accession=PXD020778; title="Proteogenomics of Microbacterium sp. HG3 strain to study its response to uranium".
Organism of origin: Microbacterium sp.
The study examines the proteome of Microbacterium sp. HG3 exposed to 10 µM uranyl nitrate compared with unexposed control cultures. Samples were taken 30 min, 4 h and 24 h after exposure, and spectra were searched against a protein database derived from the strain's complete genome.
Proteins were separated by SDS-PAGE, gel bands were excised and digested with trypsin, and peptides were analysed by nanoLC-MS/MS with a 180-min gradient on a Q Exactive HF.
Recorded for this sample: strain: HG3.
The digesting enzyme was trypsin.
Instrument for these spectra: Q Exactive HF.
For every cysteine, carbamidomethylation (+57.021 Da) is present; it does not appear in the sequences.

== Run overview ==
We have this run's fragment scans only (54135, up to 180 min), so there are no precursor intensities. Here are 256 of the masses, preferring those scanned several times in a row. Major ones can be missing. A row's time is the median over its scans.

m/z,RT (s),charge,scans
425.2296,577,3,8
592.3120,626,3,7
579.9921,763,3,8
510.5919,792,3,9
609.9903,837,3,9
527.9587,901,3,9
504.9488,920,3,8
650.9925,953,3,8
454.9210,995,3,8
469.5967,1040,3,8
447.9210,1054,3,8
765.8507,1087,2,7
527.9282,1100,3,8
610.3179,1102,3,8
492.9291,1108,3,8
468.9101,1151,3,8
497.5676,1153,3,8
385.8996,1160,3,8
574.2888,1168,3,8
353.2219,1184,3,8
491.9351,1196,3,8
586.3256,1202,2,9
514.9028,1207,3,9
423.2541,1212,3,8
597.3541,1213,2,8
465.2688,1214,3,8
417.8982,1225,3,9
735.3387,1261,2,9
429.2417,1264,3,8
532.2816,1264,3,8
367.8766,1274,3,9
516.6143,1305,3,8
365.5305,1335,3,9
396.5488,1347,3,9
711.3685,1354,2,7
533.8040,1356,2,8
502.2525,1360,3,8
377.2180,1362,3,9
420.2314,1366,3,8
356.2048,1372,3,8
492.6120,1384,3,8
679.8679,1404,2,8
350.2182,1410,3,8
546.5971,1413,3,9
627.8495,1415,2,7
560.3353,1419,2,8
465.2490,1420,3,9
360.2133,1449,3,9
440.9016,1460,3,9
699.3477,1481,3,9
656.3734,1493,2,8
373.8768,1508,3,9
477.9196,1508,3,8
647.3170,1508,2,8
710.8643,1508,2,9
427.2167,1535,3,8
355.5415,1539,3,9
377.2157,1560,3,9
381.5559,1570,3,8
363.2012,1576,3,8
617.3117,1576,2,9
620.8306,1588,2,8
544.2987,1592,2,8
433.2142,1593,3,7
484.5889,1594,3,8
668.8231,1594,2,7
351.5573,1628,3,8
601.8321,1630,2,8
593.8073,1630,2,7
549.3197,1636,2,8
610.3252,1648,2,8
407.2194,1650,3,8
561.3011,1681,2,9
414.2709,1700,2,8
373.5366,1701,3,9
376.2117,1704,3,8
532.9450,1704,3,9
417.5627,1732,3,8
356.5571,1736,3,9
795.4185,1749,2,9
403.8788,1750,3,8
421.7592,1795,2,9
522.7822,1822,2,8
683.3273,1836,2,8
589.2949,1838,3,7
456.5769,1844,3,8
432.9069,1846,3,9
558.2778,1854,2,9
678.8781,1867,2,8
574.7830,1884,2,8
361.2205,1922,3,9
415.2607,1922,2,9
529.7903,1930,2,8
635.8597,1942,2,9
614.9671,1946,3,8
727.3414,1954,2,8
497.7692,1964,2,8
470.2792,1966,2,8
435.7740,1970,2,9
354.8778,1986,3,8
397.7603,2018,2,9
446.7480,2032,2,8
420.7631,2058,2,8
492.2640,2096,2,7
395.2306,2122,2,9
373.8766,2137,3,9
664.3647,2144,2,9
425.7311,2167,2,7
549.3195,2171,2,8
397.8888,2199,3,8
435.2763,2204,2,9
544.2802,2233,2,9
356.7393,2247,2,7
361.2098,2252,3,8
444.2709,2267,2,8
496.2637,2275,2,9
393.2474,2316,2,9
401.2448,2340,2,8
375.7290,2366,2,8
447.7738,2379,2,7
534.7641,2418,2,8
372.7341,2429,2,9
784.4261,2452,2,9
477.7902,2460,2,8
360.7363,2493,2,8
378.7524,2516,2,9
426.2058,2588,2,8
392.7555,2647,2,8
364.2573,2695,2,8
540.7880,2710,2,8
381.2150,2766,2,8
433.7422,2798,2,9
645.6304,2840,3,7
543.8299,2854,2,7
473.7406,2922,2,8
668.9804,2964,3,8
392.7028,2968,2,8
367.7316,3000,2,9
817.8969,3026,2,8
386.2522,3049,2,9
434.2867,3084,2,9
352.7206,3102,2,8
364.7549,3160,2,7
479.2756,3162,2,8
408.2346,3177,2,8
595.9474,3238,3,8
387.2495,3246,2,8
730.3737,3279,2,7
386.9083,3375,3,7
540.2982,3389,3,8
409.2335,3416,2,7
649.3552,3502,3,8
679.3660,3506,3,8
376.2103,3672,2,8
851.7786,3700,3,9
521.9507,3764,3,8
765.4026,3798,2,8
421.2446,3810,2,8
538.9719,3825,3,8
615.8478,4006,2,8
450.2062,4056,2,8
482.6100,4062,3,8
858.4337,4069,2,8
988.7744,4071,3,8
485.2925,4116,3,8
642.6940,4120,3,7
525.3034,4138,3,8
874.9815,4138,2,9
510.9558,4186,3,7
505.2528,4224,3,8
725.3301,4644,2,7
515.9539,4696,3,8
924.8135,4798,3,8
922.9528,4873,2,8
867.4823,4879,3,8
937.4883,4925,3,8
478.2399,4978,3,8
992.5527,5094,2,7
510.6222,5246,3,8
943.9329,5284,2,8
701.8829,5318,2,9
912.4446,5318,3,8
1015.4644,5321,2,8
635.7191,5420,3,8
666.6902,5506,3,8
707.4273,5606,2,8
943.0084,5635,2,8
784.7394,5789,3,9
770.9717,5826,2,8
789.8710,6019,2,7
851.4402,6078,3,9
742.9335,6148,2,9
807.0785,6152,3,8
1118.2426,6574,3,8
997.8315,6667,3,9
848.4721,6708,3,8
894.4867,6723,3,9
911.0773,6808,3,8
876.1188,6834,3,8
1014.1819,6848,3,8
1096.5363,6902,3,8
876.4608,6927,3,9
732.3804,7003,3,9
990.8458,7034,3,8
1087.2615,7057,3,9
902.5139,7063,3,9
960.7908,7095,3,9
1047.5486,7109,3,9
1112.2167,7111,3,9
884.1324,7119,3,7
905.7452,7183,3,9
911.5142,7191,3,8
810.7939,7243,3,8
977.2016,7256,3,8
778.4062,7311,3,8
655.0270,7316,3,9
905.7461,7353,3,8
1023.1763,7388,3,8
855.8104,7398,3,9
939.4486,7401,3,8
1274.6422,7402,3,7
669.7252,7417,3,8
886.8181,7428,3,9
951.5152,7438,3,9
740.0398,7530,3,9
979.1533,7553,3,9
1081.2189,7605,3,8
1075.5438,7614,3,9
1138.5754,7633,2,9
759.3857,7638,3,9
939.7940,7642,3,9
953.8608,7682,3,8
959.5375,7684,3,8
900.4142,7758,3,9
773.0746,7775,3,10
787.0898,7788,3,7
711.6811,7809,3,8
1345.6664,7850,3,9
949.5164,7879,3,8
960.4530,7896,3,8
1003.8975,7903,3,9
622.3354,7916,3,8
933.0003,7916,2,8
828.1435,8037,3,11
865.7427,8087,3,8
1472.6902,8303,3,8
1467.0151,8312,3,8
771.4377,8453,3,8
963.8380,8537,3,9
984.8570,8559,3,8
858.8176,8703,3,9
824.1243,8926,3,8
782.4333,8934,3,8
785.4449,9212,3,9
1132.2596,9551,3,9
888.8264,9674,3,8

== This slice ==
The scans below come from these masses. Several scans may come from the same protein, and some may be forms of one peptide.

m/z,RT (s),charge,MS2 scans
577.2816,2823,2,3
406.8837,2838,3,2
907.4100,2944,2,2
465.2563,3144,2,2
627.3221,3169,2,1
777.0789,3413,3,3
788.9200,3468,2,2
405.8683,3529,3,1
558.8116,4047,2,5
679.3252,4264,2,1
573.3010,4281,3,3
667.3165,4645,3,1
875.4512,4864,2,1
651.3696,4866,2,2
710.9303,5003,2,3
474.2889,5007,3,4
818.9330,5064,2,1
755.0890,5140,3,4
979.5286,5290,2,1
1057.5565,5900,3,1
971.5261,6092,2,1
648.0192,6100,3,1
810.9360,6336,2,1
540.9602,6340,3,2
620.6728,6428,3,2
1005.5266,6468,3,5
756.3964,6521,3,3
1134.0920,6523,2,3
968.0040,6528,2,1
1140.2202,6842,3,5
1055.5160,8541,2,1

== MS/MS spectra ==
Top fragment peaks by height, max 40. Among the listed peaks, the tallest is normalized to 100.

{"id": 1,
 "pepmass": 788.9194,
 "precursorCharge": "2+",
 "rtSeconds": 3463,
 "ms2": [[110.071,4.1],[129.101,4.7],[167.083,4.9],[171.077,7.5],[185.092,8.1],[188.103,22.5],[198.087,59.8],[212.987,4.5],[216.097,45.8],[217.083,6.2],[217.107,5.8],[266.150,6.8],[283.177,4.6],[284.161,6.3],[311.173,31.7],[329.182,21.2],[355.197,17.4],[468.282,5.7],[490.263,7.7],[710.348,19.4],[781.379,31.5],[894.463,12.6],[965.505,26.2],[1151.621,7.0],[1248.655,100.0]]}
Possible sequences:
#1 NTIPSVAIAGYTNAGK (0.99)
Annotation: 129.10 = y1-H2O | 167.08 = internal PS-H2O | 185.09 = internal PS | 188.10 = a2 | 198.09 = b2-H2O | 216.10 = b2 | 266.15 = internal PSV-H2O | 284.16 = internal PSV | 311.17 = b3-H2O | 329.18 = b3 | 355.20 = internal PSVA | 468.28 = internal PSVAI | 490.26 = y5 | 710.35 = y7 | 781.38 = y8 | 894.46 = y9 | 965.51 = y10 | 1248.66 = y13

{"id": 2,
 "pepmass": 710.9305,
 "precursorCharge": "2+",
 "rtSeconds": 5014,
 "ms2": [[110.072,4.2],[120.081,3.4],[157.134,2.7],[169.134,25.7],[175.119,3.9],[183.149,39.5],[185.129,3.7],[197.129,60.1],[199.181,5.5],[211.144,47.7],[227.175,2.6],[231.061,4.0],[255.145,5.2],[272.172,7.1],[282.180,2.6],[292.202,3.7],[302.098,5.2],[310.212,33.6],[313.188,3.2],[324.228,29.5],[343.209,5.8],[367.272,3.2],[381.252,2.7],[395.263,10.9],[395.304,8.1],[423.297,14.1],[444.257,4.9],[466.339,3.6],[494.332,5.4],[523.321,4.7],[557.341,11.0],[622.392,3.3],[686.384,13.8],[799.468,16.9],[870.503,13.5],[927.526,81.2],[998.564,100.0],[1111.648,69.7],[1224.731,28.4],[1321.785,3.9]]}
Possible sequences:
#1 VPIIAGAIELTAPR (0.99)
Annotation: 157.13 = internal IA-CO | 169.13 = a2 | 175.12 = y1 | 183.15 = internal PI-CO | 185.13 = internal IA | 197.13 = b2 | 199.18 = internal II-CO | 211.14 = internal PI | 227.18 = internal II | 255.15 = y2-NH3 | 272.17 = y2 | 292.20 = b3-H2O | 310.21 = b3 | 313.19 = internal IAGA | 324.23 = internal PII | 343.21 = y3 | 395.26 = internal PIIA | 395.30 = a4 | 423.30 = b4 | 444.26 = y4 | 466.34 = a5 | 494.33 = b5 | 523.32 = internal PIIAGA | 557.34 = y5 | 622.39 = b7 | 686.38 = y6 | 799.47 = y7 | 870.50 = y8 | 927.53 = y9 | 998.56 = y10 | 1111.65 = y11 | 1224.73 = y12 | 1321.79 = y13

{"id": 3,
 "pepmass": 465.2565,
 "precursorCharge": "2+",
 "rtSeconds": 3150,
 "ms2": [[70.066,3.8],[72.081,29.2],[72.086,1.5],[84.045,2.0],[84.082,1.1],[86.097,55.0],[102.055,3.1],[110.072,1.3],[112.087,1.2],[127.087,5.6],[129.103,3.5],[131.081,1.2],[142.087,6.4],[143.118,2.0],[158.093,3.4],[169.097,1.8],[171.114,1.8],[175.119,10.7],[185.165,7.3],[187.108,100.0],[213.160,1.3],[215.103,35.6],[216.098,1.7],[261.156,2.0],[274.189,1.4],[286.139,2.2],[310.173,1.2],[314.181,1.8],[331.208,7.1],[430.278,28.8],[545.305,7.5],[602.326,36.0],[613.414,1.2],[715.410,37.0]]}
Possible sequences:
#1 DVLGDVGVR (0.99)
Annotation: 72.08 = V immonium | 86.10 = L/I immonium | 112.09 = R-NH3 immonium | 143.12 = internal LG-CO | 158.09 = y1-NH3 | 171.11 = internal LG | 175.12 = y1 | 185.17 = internal VL-CO | 187.11 = a2 | 213.16 = internal VL | 215.10 = b2 | 274.19 = y2 | 286.14 = internal LGD | 310.17 = b3-H2O | 314.18 = y3-NH3 | 331.21 = y3 | 430.28 = y4 | 545.31 = y5 | 602.33 = y6 | 715.41 = y7

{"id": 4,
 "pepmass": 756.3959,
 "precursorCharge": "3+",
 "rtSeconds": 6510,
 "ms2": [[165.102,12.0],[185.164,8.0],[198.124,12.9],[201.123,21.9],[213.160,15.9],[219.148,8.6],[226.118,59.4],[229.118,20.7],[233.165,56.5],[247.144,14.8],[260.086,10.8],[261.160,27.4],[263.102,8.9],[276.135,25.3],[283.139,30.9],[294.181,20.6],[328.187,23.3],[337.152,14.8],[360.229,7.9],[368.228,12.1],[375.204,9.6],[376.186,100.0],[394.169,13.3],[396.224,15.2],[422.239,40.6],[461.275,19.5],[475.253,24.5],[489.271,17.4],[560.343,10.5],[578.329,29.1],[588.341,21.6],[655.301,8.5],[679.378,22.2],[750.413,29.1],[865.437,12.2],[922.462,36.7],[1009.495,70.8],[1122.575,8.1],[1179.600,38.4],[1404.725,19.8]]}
Possible sequences:
#1 LFDIVFQPQGLSGDATGVGAFK (0.99)
Annotation: 185.16 = internal IV-CO | 198.12 = internal QP-CO | 201.12 = internal LS | 213.16 = internal IV | 219.15 = internal VF-CO | 226.12 = internal QP | 229.12 = internal DI | 233.17 = a2 | 247.14 = internal VF | 260.09 = internal SGD | 261.16 = b2 | 263.10 = internal FD | 276.14 = internal FQ | 283.14 = internal PQG | 294.18 = y2 | 328.19 = internal DIV | 360.23 = internal IVF | 375.20 = internal VFQ | 376.19 = b3 | 396.22 = internal PQGL | 422.24 = y4 | 461.28 = a4 | 475.25 = internal FDIV | 489.27 = b4 | 560.34 = a5 | 578.33 = y6 | 588.34 = b5 | 679.38 = y7 | 750.41 = y8 | 865.44 = y9 | 922.46 = y10 | 1009.50 = y11 | 1122.58 = y12 | 1179.60 = y13

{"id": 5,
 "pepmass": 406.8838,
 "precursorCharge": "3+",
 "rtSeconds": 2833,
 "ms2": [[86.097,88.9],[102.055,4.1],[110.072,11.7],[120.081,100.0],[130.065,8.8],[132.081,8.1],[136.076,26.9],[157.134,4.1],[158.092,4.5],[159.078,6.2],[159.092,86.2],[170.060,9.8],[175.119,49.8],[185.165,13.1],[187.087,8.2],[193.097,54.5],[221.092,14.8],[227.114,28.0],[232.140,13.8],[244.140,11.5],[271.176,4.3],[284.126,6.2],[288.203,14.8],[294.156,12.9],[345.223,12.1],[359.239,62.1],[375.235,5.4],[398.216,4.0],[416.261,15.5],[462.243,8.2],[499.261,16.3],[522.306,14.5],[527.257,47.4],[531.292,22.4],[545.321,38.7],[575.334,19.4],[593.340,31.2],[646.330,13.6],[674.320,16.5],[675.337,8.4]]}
Possible sequences:
#1 SRPGEFWALR (0.99)
Annotation: 86.10 = L/I immonium | 102.06 = E immonium | 120.08 = F immonium | 158.09 = y1-NH3 | 159.09 = W immonium | 175.12 = y1 | 227.11 = b2-NH3 | 244.14 = b2 | 271.18 = y2-NH3 | 288.20 = y2 | 359.24 = y3 | 398.22 = b4 | 499.26 = a5 | 527.26 = b5 | 545.32 = y4 | 646.33 = a6 | 674.32 = b6

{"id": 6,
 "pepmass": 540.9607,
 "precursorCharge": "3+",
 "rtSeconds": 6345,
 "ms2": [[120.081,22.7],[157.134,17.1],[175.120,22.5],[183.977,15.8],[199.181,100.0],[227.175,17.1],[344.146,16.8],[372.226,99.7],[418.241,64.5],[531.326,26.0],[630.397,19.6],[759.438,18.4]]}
Possible sequences:
#1 SATTMSGLLEVLATAR (0.90)
Annotation: 175.12 = y1 | 418.24 = y4 | 531.33 = y5 | 630.40 = y6 | 759.44 = y7

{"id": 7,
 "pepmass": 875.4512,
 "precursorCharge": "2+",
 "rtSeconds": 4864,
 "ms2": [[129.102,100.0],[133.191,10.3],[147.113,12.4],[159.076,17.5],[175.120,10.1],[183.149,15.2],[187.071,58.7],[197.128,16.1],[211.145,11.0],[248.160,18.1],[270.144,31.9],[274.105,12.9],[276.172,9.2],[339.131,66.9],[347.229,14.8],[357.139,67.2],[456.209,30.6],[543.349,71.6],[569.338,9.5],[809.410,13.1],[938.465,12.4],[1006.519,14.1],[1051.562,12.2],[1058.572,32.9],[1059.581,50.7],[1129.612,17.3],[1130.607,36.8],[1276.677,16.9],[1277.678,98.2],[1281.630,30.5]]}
Possible sequences:
#1 DASTVFAGTEDLPVVTK (0.99)
Annotation: 129.10 = y1-H2O | 147.11 = y1 | 159.08 = a2 | 183.15 = internal LP-CO | 187.07 = b2 | 197.13 = internal PV | 211.15 = internal LP | 248.16 = y2 | 274.11 = b3 | 347.23 = y3 | 357.14 = b4-H2O | 456.21 = b5-H2O | 543.35 = y5 | 1058.57 = y10 | 1129.61 = y11 | 1276.68 = y12

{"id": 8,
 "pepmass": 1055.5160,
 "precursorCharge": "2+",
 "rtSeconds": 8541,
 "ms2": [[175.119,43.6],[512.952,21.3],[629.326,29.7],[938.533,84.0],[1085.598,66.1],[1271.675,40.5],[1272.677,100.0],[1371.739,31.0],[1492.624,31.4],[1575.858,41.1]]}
Possible sequences:
#1 DADYAGFVWFPVLPELDR (0.90)
Annotation: 175.12 = y1 | 629.33 = y5 | 938.53 = y8 | 1085.60 = y9 | 1271.68 = y10

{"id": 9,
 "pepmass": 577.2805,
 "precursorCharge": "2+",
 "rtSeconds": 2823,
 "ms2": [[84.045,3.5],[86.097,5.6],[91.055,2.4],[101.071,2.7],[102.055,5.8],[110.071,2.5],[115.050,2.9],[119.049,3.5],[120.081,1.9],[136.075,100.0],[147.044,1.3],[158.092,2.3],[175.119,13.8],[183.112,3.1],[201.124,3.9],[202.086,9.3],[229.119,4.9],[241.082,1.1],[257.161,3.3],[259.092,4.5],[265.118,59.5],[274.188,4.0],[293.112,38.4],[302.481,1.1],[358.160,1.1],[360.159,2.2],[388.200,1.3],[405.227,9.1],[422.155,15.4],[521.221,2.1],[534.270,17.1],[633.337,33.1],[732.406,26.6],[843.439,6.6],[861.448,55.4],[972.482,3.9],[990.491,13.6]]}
Possible sequences:
#1 YEEVVEMVR (0.99)
Annotation: 84.05 = E-H2O immonium | 102.06 = E immonium | 136.08 = Y immonium | 158.09 = y1-NH3 | 175.12 = y1 | 201.12 = internal EV-CO | 229.12 = internal EV | 241.08 = internal EE-H2O | 257.16 = y2-NH3 | 259.09 = internal EE | 265.12 = a2 | 274.19 = y2 | 293.11 = b2 | 358.16 = internal EEV | 360.16 = internal VEM | 388.20 = y3-NH3 | 405.23 = y3 | 422.16 = b3 | 521.22 = b4 | 534.27 = y4 | 633.34 = y5 | 732.41 = y6 | 843.44 = y7-H2O | 861.45 = y7 | 972.48 = y8-H2O | 990.49 = y8

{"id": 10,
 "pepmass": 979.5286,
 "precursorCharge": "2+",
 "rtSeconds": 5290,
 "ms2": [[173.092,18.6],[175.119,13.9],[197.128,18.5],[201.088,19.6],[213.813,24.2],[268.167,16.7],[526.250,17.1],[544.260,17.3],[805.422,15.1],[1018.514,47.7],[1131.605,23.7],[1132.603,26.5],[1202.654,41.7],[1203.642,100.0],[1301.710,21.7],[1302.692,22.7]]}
Possible sequences:
#1 LTAEELVALNVQSTVDQK (0.90)
Annotation: 173.09 = internal TA | 197.13 = b2-H2O | 201.09 = internal AE | 268.17 = b3-H2O | 526.25 = b5-H2O | 544.26 = b5 | 1018.51 = y9 | 1131.61 = y10 | 1132.60 = y10+i | 1202.65 = y11 | 1301.71 = y12

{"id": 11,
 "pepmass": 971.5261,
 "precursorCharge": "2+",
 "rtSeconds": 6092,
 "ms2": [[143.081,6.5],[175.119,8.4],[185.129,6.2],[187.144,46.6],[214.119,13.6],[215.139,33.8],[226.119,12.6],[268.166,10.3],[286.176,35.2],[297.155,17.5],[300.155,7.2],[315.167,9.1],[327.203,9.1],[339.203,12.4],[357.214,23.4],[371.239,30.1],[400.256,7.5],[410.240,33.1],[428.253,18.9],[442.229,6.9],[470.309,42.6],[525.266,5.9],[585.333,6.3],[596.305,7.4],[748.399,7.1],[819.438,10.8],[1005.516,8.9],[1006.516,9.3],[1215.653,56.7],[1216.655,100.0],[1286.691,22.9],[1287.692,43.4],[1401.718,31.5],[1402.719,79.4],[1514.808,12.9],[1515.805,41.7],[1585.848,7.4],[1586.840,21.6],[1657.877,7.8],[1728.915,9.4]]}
Possible sequences:
#1 TIAAAIDAPLWAYDVPVR (0.99)
Annotation: 143.08 = internal AA | 175.12 = y1 | 185.13 = internal IA | 187.14 = a2 | 214.12 = internal AAA | 215.14 = b2 | 268.17 = b3-H2O | 286.18 = b3 | 300.16 = internal AID | 327.20 = internal IAAA | 339.20 = b4-H2O | 357.21 = b4 | 371.24 = y3 | 400.26 = a5 | 410.24 = b5-H2O | 428.25 = b5 | 470.31 = y4 | 585.33 = y5 | 748.40 = y6 | 819.44 = y7 | 1005.52 = y8 | 1006.52 = y8+i | 1215.65 = y10 | 1286.69 = y11 | 1401.72 = y12 | 1514.81 = y13 | 1585.85 = y14

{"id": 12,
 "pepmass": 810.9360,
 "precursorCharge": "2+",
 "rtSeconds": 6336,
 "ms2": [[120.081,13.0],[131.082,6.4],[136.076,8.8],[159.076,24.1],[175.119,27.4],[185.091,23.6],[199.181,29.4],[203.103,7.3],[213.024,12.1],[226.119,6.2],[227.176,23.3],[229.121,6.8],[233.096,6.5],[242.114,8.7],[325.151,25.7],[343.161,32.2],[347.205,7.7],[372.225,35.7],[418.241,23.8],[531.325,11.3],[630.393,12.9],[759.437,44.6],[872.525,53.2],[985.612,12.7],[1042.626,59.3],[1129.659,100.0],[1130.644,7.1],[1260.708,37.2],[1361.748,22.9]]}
Same neutral mass as scan 6, in a different charge state and at about the same time. Shared peaks include scan 6's y1, y4, y5, y6 and y7.
Possible sequences:
#1 SATTMSGLLEVLATAR (0.99)
Annotation: 131.08 = a2 | 159.08 = b2 | 175.12 = y1 | 185.09 = internal TT-H2O | 199.18 = internal LL-CO | 203.10 = internal TT | 227.18 = internal LL | 229.12 = internal EV | 233.10 = internal TM | 242.11 = b3-H2O | 343.16 = b4-H2O | 347.21 = y3 | 418.24 = y4 | 531.33 = y5 | 630.39 = y6 | 759.44 = y7 | 872.53 = y8 | 985.61 = y9 | 1042.63 = y10 | 1129.66 = y11 | 1260.71 = y12 | 1361.75 = y13

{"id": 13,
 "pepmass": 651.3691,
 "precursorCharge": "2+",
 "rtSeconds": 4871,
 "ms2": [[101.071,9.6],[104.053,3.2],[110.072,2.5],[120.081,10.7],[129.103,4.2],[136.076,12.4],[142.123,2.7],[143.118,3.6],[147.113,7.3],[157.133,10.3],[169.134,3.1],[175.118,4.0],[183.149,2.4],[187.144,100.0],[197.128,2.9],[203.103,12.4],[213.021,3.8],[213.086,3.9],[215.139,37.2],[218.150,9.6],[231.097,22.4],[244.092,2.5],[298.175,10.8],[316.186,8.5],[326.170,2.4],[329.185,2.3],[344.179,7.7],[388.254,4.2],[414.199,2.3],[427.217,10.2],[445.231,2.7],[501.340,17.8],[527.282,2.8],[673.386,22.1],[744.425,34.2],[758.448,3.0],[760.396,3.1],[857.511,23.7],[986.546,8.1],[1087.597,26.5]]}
Possible sequences:
#1 TLTELAGDLGLAK (0.99)
Annotation: 129.10 = y1-H2O | 147.11 = y1 | 187.14 = a2 | 197.13 = b2-H2O | 203.10 = internal TE-CO | 213.09 = internal TE-H2O | 215.14 = b2 | 218.15 = y2 | 231.10 = internal TE | 244.09 = internal AGD | 298.18 = b3-H2O | 316.19 = b3 | 326.17 = internal LTE-H2O | 344.18 = internal LTE | 388.25 = y4 | 427.22 = b4-H2O | 445.23 = b4 | 501.34 = y5 | 673.39 = y7 | 744.43 = y8 | 857.51 = y9 | 986.55 = y10 | 1087.60 = y11

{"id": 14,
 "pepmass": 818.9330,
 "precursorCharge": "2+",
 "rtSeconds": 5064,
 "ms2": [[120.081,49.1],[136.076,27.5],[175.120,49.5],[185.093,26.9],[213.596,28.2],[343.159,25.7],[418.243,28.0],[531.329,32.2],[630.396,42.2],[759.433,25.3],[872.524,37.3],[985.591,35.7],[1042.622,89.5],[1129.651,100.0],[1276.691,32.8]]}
Compared with scan 6, this peptide measures about 15.99 Da heavier. Shared peaks include scan 6's y1, y4, y5, y6 and y7.
Possible sequences:
#1 SATTM[+15.9949]SGLLEVLATAR (0.99)
Annotation: 175.12 = y1 | 343.16 = b4-H2O | 418.24 = y4 | 531.33 = y5 | 630.40 = y6 | 759.43 = y7 | 872.52 = y8 | 985.59 = y9 | 1042.62 = y10 | 1129.65 = y11 | 1276.69 = y12

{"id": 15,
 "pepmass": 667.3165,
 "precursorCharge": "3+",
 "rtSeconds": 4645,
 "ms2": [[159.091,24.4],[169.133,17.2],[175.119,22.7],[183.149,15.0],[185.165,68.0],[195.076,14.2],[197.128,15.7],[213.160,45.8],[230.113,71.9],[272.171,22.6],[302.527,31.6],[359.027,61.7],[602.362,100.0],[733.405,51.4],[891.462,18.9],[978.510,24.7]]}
Possible sequences:
#1 IVFACDAGMGSSAMGASVLR (0.90)
Annotation: 175.12 = y1 | 185.17 = a2 | 213.16 = b2 | 602.36 = y6 | 733.41 = y7 | 891.46 = y9 | 978.51 = y10

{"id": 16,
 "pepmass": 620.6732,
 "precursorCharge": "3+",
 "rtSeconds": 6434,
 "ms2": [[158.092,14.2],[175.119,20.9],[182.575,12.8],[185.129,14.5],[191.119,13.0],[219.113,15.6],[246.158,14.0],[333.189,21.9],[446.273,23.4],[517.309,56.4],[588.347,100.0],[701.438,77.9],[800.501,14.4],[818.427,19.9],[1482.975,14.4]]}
Possible sequences:
#1 FAVEDQLGAGAVIAALSAR at M+1 (0.98)
Annotation: 158.09 = y1-NH3 | 175.12 = y1 | 185.13 = internal IA | 191.12 = a2 | 219.11 = b2 | 246.16 = y2 | 333.19 = y3 | 446.27 = y4 | 517.31 = y5 | 588.35 = y6 | 701.44 = y7 | 800.50 = y8

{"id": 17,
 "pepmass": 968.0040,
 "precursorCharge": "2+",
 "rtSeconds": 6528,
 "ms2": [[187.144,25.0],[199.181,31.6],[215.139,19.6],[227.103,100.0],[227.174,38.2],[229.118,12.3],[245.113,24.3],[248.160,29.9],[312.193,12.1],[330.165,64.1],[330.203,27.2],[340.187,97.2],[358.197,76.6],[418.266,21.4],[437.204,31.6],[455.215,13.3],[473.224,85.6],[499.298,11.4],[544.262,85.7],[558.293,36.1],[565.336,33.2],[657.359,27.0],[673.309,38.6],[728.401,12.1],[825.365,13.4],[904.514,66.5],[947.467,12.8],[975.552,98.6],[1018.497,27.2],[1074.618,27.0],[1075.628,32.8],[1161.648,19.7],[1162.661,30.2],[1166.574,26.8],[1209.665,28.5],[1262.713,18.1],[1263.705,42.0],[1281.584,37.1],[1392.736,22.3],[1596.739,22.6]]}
Possible sequences:
#1 [+42.0106]-TTIDAETSVAPLEFAVTK (0.99)
Annotation: 187.14 = internal TI-CO | 215.14 = internal TI | 227.10 = b2-H2O | 229.12 = internal ID | 245.11 = b2 | 248.16 = y2 | 330.17 = internal TID | 330.20 = a3 | 340.19 = b3-H2O | 358.20 = b3 | 418.27 = y4 | 455.22 = b4-H2O | 473.22 = b4 | 544.26 = b5 | 558.29 = internal PLEFA | 565.34 = y5 | 657.36 = internal PLEFAV | 673.31 = b6 | 904.51 = y8 | 975.55 = y9 | 1074.62 = y10 | 1075.63 = y10+i | 1161.65 = y11

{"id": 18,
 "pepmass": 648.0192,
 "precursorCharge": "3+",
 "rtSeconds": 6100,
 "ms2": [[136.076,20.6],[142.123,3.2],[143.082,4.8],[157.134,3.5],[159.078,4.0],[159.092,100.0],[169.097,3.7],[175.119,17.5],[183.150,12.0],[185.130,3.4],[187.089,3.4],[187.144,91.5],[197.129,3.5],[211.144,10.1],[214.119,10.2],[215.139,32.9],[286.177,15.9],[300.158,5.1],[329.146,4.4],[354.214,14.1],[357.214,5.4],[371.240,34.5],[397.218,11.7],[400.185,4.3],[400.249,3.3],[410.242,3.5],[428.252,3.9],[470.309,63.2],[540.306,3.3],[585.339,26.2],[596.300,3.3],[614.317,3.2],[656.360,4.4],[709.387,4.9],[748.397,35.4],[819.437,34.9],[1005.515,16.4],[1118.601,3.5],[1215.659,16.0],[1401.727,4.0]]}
The same neutral mass as scan 11, at another charge and at about the same time. The peaks in common include scan 11's y3, y4, y5, y6, y7, y8, y10 and y12.
Possible sequences:
#1 TIAAAIDAPLWAYDVPVR (0.99)
Annotation: 136.08 = Y immonium | 143.08 = internal AA | 157.13 = internal IA-CO | 159.09 = W immonium | 169.10 = internal AP | 175.12 = y1 | 183.15 = internal PL-CO | 185.13 = internal IA | 187.14 = a2 | 197.13 = b2-H2O | 211.14 = internal PL | 214.12 = internal AAA | 215.14 = b2 | 286.18 = b3 | 300.16 = internal AID | 354.21 = y3-NH3 | 357.21 = b4 | 371.24 = y3 | 410.24 = b5-H2O | 428.25 = b5 | 470.31 = y4 | 585.34 = y5 | 656.36 = b7 | 709.39 = b8-H2O | 748.40 = y6 | 819.44 = y7 | 1005.52 = y8 | 1118.60 = y9 | 1215.66 = y10 | 1401.73 = y12

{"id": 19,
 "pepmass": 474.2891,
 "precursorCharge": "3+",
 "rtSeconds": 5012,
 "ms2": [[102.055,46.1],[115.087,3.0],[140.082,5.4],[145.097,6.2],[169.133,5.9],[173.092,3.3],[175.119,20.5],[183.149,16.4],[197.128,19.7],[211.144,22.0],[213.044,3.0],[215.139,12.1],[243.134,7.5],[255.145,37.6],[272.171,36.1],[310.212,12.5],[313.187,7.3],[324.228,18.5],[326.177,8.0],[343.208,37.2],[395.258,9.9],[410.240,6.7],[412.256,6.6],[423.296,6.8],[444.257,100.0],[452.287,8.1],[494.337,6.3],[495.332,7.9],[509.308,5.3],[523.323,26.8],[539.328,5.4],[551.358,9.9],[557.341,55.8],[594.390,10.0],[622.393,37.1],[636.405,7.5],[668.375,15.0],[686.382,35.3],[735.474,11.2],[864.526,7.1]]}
Same neutral mass as scan 2, at another charge and at about the same time. The peaks in common include scan 2's b5, b7, y1, y2, y3, y4, y5 and y6.
Possible sequences:
#1 VPIIAGAIELTAPR (0.99)
Annotation: 102.06 = E immonium | 145.10 = internal TA-CO | 169.13 = a2 | 173.09 = internal TA | 175.12 = y1 | 183.15 = internal PI-CO | 197.13 = b2 | 211.14 = internal PI | 215.14 = internal LT | 243.13 = internal IE | 255.15 = y2-NH3 | 272.17 = y2 | 310.21 = b3 | 313.19 = internal IAGA | 324.23 = internal PII | 343.21 = y3 | 423.30 = b4 | 444.26 = y4 | 452.29 = internal PIIAG | 494.34 = b5 | 523.32 = internal PIIAGA | 539.33 = y5-H2O | 551.36 = b6 | 557.34 = y5 | 622.39 = b7 | 668.38 = y6-H2O | 686.38 = y6 | 735.47 = b8 | 864.53 = b9

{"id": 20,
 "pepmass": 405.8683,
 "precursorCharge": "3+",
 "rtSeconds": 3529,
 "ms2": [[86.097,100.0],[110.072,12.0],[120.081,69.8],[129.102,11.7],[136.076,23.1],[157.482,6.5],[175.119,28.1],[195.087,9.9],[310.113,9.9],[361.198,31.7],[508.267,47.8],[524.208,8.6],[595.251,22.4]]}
Possible sequences:
#1 GHDVDALFWR (0.99)
Annotation: 86.10 = L/I immonium | 110.07 = H immonium | 120.08 = F immonium | 175.12 = y1 | 195.09 = b2 | 310.11 = b3 | 361.20 = y2 | 508.27 = y3 | 524.21 = b5 | 595.25 = b6

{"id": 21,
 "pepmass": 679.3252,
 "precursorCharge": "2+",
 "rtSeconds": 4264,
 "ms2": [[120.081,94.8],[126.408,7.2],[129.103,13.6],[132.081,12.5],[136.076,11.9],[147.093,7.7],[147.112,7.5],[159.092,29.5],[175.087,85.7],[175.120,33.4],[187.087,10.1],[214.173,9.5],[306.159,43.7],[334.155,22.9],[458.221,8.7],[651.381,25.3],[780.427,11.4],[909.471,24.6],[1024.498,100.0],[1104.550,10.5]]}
Possible sequences:
#1 FWDEETYVIR (0.99)
Annotation: 120.08 = F immonium | 136.08 = Y immonium | 159.09 = W immonium | 175.12 = y1 | 306.16 = a2 | 334.16 = b2 | 651.38 = y5 | 780.43 = y6 | 909.47 = y7 | 1024.50 = y8

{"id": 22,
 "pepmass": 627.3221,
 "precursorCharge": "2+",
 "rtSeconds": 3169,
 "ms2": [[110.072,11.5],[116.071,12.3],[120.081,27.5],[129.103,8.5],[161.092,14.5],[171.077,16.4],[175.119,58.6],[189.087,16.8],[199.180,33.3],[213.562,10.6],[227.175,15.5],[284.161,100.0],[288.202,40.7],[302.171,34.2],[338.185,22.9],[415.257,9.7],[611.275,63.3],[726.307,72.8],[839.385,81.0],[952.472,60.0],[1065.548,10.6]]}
Possible sequences:
#1 STLLLDSGEYR (0.99)
Annotation: 161.09 = a2 | 171.08 = b2-H2O | 175.12 = y1 | 189.09 = b2 | 199.18 = internal LL-CO | 227.18 = internal LL | 284.16 = b3-H2O | 302.17 = b3 | 338.19 = y2 | 415.26 = b4 | 611.28 = y5 | 726.31 = y6 | 839.39 = y7 | 952.47 = y8 | 1065.55 = y9

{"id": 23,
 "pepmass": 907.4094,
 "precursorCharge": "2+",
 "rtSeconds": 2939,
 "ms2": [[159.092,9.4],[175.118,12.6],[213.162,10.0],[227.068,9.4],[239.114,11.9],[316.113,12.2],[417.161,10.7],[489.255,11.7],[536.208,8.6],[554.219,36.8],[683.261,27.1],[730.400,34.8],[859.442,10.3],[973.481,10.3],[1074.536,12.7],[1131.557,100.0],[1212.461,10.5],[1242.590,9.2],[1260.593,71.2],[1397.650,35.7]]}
Possible sequences:
#1 [+42.0106]-SDATHEGTNEGALWGAR (0.99)
Annotation: 159.09 = W immonium | 175.12 = y1 | 227.07 = b2-H2O | 239.11 = internal TH | 316.11 = b3 | 417.16 = b4 | 489.26 = y4 | 536.21 = b5-H2O | 554.22 = b5 | 683.26 = b6 | 730.40 = y7 | 859.44 = y8 | 973.48 = y9 | 1074.54 = y10 | 1131.56 = y11 | 1242.59 = y12-H2O | 1260.59 = y12 | 1397.65 = y13

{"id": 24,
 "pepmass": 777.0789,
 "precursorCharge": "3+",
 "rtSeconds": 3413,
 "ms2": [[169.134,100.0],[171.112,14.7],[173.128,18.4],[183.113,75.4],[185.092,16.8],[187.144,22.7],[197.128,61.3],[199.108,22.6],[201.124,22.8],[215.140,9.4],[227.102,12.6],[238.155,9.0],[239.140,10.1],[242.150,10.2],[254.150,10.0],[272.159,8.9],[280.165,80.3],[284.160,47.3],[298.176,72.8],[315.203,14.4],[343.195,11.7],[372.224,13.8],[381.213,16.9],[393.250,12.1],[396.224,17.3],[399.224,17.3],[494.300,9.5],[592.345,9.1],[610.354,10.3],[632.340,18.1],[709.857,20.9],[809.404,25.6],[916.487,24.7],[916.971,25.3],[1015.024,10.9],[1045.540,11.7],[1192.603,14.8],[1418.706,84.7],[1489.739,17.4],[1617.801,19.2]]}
Possible sequences:
#1 VTTPVTIGAAPEFEQRPYGPAK (0.99)
Annotation: 169.13 = internal PV-CO | 171.11 = internal IG | 173.13 = a2 | 183.11 = b2-H2O | 187.14 = internal TI-CO | 197.13 = internal PV | 199.11 = internal TP | 201.12 = b2 | 215.14 = internal TI | 227.10 = internal PE | 242.15 = internal IGA | 254.15 = internal TIG-H2O | 272.16 = internal TIG | 284.16 = b3-H2O | 298.18 = y3-NH3 | 315.20 = y3 | 343.20 = internal TIGA | 372.22 = y4 | 381.21 = b4-H2O | 399.22 = b4 | 632.34 = y6 | 709.86 = y12²⁺ | 809.40 = y15²⁺ | 1045.54 = y9 | 1192.60 = y10 | 1418.71 = y12 | 1489.74 = y13 | 1617.80 = y15

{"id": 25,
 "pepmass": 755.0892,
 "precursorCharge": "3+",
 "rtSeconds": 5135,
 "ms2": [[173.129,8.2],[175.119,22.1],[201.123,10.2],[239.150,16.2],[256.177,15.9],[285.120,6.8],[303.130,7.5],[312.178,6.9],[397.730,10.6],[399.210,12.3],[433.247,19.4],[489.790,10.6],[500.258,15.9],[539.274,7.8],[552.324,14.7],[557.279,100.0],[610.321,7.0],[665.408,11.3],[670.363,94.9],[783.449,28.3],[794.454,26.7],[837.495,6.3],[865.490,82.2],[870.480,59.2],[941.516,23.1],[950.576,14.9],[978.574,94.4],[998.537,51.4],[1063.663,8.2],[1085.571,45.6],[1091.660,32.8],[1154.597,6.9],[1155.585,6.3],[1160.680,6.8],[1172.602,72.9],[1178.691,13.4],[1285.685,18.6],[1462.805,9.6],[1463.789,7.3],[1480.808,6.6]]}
Possible sequences:
#1 VRPAQLEALLSSGASILGTSHR (0.99)
Annotation: 173.13 = internal LS-CO | 175.12 = y1 | 201.12 = internal LS | 239.15 = b2-NH3 | 256.18 = b2 | 303.13 = internal SSGA | 312.18 = y2 | 397.73 = b7²⁺ | 399.21 = y3 | 433.25 = b8²⁺ | 489.79 = b9²⁺ | 500.26 = y4 | 539.27 = y5-H2O | 552.32 = b5 | 557.28 = y5 | 610.32 = internal PAQLEA | 665.41 = b6 | 670.36 = y6 | 783.45 = y7 | 794.45 = b7 | 837.50 = a8 | 865.49 = b8 | 870.48 = y8 | 941.52 = y9 | 950.58 = a9 | 978.57 = b9 | 998.54 = y10 | 1063.66 = a10 | 1085.57 = y11 | 1091.66 = b10 | 1154.60 = y12-H2O | 1155.59 = y12-NH3 | 1160.68 = b11-H2O | 1172.60 = y12 | 1178.69 = b11 | 1285.69 = y13 | 1462.81 = b15-H2O | 1463.79 = b15-NH3 | 1480.81 = b15

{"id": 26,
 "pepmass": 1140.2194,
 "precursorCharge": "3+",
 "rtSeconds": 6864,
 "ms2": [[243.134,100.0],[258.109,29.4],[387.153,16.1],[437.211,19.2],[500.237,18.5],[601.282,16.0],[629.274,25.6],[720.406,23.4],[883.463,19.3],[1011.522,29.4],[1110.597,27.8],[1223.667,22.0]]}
Possible sequences:
#1 IEAGEELTEIEQETHDYAHLVQYAVIFDR (0.90)
Annotation: 243.13 = b2 | 258.11 = internal EQ | 387.15 = internal EQE | 437.21 = y3 | 500.24 = b5 | 601.28 = a6 | 629.27 = b6 | 720.41 = y6 | 883.46 = y7 | 1011.52 = y8 | 1110.60 = y9 | 1223.67 = y10

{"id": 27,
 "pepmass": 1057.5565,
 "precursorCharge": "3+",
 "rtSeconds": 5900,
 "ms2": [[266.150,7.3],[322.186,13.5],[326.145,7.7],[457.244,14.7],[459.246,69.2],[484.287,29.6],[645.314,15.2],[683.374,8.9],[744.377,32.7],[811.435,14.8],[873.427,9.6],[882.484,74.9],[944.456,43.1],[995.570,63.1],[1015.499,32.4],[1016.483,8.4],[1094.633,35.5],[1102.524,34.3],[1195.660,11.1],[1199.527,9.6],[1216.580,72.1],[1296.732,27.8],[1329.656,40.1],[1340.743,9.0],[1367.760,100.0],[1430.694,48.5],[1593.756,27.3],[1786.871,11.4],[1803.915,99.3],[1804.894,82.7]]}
Possible sequences:
#1 RLVDAGAQAIVTTAPLYTLNSAAEVADHFR (0.99)
Annotation: 322.19 = y2 | 459.25 = y3 | 484.29 = b4 | 645.31 = y5 | 683.37 = b7 | 744.38 = y6 | 811.44 = b8 | 873.43 = y7 | 882.48 = b9 | 944.46 = y8 | 995.57 = b10 | 1015.50 = y9 | 1094.63 = b11 | 1102.52 = y10 | 1195.66 = b12 | 1199.53 = y11-NH3 | 1216.58 = y11 | 1296.73 = b13 | 1329.66 = y12 | 1367.76 = b14 | 1430.69 = y13 | 1593.76 = y14 | 1786.87 = y16-NH3 | 1803.92 = y16

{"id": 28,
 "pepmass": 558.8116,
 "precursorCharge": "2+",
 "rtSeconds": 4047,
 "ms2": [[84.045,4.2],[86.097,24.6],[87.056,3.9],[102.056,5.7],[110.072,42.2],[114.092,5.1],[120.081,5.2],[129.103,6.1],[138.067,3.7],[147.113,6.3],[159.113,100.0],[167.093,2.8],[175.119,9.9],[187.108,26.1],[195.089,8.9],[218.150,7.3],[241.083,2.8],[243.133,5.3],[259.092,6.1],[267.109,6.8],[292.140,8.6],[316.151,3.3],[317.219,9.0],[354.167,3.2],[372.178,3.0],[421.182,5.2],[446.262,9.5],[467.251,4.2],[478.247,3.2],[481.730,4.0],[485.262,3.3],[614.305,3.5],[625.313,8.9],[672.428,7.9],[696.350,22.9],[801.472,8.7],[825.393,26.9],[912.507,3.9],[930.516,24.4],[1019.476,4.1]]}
Possible sequences:
#1 SVEELLEVAK (0.99)
Annotation: 84.05 = E-H2O immonium | 86.10 = L/I immonium | 102.06 = E immonium | 129.10 = y1-H2O | 147.11 = y1 | 159.11 = a2 | 187.11 = b2 | 218.15 = y2 | 241.08 = internal EE-H2O | 243.13 = internal EL | 259.09 = internal EE | 316.15 = b3 | 317.22 = y3 | 354.17 = internal EEL-H2O | 372.18 = internal EEL | 446.26 = y4 | 485.26 = internal EELL | 672.43 = y6 | 801.47 = y7 | 912.51 = y8-H2O | 930.52 = y8

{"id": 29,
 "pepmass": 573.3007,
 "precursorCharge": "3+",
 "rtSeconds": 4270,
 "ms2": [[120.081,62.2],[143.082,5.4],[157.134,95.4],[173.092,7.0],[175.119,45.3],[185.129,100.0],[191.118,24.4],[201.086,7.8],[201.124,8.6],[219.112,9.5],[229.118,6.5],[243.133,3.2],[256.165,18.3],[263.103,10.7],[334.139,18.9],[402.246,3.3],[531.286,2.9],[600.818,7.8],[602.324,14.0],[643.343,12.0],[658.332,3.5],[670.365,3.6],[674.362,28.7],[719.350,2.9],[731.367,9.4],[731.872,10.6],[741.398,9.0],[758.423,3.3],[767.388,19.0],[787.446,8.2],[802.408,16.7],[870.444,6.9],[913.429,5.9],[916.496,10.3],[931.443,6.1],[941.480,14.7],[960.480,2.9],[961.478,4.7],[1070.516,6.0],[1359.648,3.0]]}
Possible sequences: no peptide assigned

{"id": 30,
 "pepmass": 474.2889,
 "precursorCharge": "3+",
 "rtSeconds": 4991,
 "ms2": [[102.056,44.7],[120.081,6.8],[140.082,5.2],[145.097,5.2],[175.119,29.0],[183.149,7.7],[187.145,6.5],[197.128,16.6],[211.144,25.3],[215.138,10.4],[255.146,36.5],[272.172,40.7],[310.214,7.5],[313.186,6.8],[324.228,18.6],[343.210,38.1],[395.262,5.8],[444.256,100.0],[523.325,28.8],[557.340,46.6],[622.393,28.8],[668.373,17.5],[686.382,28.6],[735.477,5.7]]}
Same precursor as scan 19 and at about the same time. Recurring here: scan 19's b7, b8, y1, y2, y3, y4, y5 and y6.
Possible sequences:
#1 VPIIAGAIELTAPR (0.99)
Annotation: 102.06 = E immonium | 175.12 = y1 | 183.15 = internal PI-CO | 187.15 = internal LT-CO | 197.13 = b2 | 211.14 = internal PI | 215.14 = internal LT | 255.15 = y2-NH3 | 272.17 = y2 | 310.21 = b3 | 313.19 = internal IAGA | 324.23 = internal PII | 343.21 = y3 | 395.26 = internal PIIA | 444.26 = y4 | 523.33 = internal PIIAGA | 557.34 = y5 | 622.39 = b7 | 668.37 = y6-H2O | 686.38 = y6 | 735.48 = b8

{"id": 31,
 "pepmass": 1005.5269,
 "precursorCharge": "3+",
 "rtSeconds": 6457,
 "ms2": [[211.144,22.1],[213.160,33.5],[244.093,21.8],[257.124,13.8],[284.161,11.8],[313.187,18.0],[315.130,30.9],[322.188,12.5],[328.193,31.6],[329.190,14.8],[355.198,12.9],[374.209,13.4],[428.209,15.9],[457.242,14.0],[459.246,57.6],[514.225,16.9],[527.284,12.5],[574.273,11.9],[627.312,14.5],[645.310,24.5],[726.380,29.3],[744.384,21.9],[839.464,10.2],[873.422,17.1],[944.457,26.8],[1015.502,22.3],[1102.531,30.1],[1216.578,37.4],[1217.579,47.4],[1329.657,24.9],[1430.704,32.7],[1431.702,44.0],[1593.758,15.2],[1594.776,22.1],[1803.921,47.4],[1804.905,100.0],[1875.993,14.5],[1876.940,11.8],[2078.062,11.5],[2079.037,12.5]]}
Relative to scan 27, the neutral mass is about 156.09 Da lighter. Recurring here: scan 27's y8, y9, y10, y11, y12, y13, y14 and y16. Moved by the same mass: that scan's b7 to 527.28 (b6 here), b9 to 726.38 (b8 here), b10 to 839.46 (b9 here).
Possible sequences:
#1 LVDAGAQAIVTTAPLYTLNSAAEVADHFR (0.99)
Annotation: 211.14 = internal PL | 213.16 = b2 | 244.09 = internal DAG | 257.12 = internal GAQ | 313.19 = internal QAI | 315.13 = internal DAGA | 322.19 = y2 | 374.21 = internal PLY | 428.21 = y7-H2O²⁺ | 459.25 = y3 | 527.28 = b6 | 574.27 = y4 | 645.31 = y5 | 726.38 = b8 | 744.38 = y6 | 839.46 = b9 | 873.42 = y7 | 944.46 = y8 | 1015.50 = y9 | 1102.53 = y10 | 1216.58 = y11 | 1217.58 = y11+i | 1329.66 = y12 | 1430.70 = y13 | 1431.70 = y13+i | 1593.76 = y14 | 1803.92 = y16

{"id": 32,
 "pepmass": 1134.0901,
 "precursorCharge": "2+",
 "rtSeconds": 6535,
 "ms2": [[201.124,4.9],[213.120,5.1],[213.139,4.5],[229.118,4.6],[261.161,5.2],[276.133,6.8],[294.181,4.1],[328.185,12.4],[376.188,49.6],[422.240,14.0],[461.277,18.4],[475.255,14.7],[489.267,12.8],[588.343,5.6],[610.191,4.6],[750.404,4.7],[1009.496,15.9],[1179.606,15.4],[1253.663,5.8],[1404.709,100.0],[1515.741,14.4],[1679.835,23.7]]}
Same neutral mass as scan 4, in a different charge state and at about the same time. Recurring here: scan 4's b3, b4, b5, y2, y4, y8, y11 and y13.
Possible sequences:
#1 LFDIVFQPQGLSGDATGVGAFK (0.90)
Annotation: 201.12 = internal LS | 229.12 = internal DI | 261.16 = b2 | 276.13 = internal FQ | 294.18 = y2 | 328.19 = internal DIV | 376.19 = b3 | 422.24 = y4 | 461.28 = a4 | 475.26 = internal FDIV | 489.27 = b4 | 588.34 = b5 | 750.40 = y8 | 1009.50 = y11 | 1179.61 = y13 | 1404.71 = y15 | 1515.74 = y16-NH3 | 1679.84 = y17

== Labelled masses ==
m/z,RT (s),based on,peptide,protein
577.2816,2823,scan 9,YEEVVEMVR,PTS system mannitol-specific EIICB component (A0AAD3X3I5)
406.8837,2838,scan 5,SRPGEFWALR,ABC transporter ATP-binding protein (A0ACD4B2B2)
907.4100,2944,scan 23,[+42.0106]-SDATHEGTNEGALWGAR,-
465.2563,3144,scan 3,DVLGDVGVR,hflX
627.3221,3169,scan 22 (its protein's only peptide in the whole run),STLLLDSGEYR,NAD(P)/FAD-dependent oxidoreductase (A0AAJ6APK9) (rests on one peptide)
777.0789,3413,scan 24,VTTPVTIGAAPEFEQRPYGPAK,Glycine/betaine ABC transporter permease (A0A4Y4B4G6)
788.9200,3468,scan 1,NTIPSVAIAGYTNAGK,hflX
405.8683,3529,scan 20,GHDVDALFWR,-
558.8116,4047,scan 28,SVEELLEVAK,-
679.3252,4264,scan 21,FWDEETYVIR,-
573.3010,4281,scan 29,unassigned,-
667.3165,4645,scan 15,IVFACDAGMGSSAMGASVLR,PTS system mannitol-specific EIICB component (A0AAD3X3I5)
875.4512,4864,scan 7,DASTVFAGTEDLPVVTK,ABC transporter substrate-binding protein (A0ACD4B7H6)
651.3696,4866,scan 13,TLTELAGDLGLAK,IclR family transcriptional regulator (A0AAD3X234)
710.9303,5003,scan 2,VPIIAGAIELTAPR,Dihydrodipicolinate synthase family protein (A0A4Y4B659)
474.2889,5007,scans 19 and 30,VPIIAGAIELTAPR,Dihydrodipicolinate synthase family protein (A0A4Y4B659)
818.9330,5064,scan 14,SATTM[+15.9949]SGLLEVLATAR,IclR family transcriptional regulator (A0AAD3X234)
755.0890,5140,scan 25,VRPAQLEALLSSGASILGTSHR,-
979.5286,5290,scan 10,LTAEELVALNVQSTVDQK,Glycine/betaine ABC transporter permease (A0A4Y4B4G6)
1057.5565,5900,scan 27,RLVDAGAQAIVTTAPLYTLNSAAEVADHFR,Dihydrodipicolinate synthase family protein (A0A4Y4B659)
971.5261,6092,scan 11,TIAAAIDAPLWAYDVPVR,Dihydrodipicolinate synthase family protein (A0A4Y4B659)
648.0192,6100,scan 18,TIAAAIDAPLWAYDVPVR,Dihydrodipicolinate synthase family protein (A0A4Y4B659)
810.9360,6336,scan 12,SATTMSGLLEVLATAR,IclR family transcriptional regulator (A0AAD3X234)
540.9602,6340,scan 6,SATTMSGLLEVLATAR,IclR family transcriptional regulator (A0AAD3X234)
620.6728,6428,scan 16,FAVEDQLGAGAVIAALSAR at M+1,-
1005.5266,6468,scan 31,LVDAGAQAIVTTAPLYTLNSAAEVADHFR,Dihydrodipicolinate synthase family protein (A0A4Y4B659)
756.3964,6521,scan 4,LFDIVFQPQGLSGDATGVGAFK,Dihydrodipicolinate synthase family protein (A0A4Y4B659)
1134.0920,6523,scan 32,LFDIVFQPQGLSGDATGVGAFK,Dihydrodipicolinate synthase family protein (A0A4Y4B659)
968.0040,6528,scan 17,[+42.0106]-TTIDAETSVAPLEFAVTK,-
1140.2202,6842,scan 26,IEAGEELTEIEQETHDYAHLVQYAVIFDR,-
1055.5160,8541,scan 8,DADYAGFVWFPVLPELDR,-

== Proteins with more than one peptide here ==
- Scans 1 and 3: 2 peptides of GTPase HflX (hflX, A0AAD3X4J4, Microbacterium maritypicum). These scans cover residues 280-295 and 385-393 of its 503 residues.
- Scans 2, 4, 11, 18, 19, 27, 30, 31 and 32: 5 peptides of Dihydrodipicolinate synthase family protein (MLI01_02780, A0A4Y4B659, Microbacterium maritypicum). These scans cover residues 79-92, 99-146 and 250-271 of its 315 residues.
- Scans 6, 12, 13 and 14: 2 peptides of IclR family transcriptional regulator (F6W70_15040, A0AAD3X234, Microbacterium maritypicum). These scans cover residues 33-45 and 175-190 of its 262 residues.
- Scans 9 and 15: 2 peptides of PTS system mannitol-specific EIICB component (F6W70_15215, A0AAD3X3I5, Microbacterium maritypicum). These scans cover residues 448-467 and 526-534 of its 541 residues.
- Scans 10 and 24: 2 peptides of Glycine/betaine ABC transporter permease (MLI01_00620, A0A4Y4B4G6, Microbacterium maritypicum). These scans cover residues 168-189 and 271-288 of its 304 residues.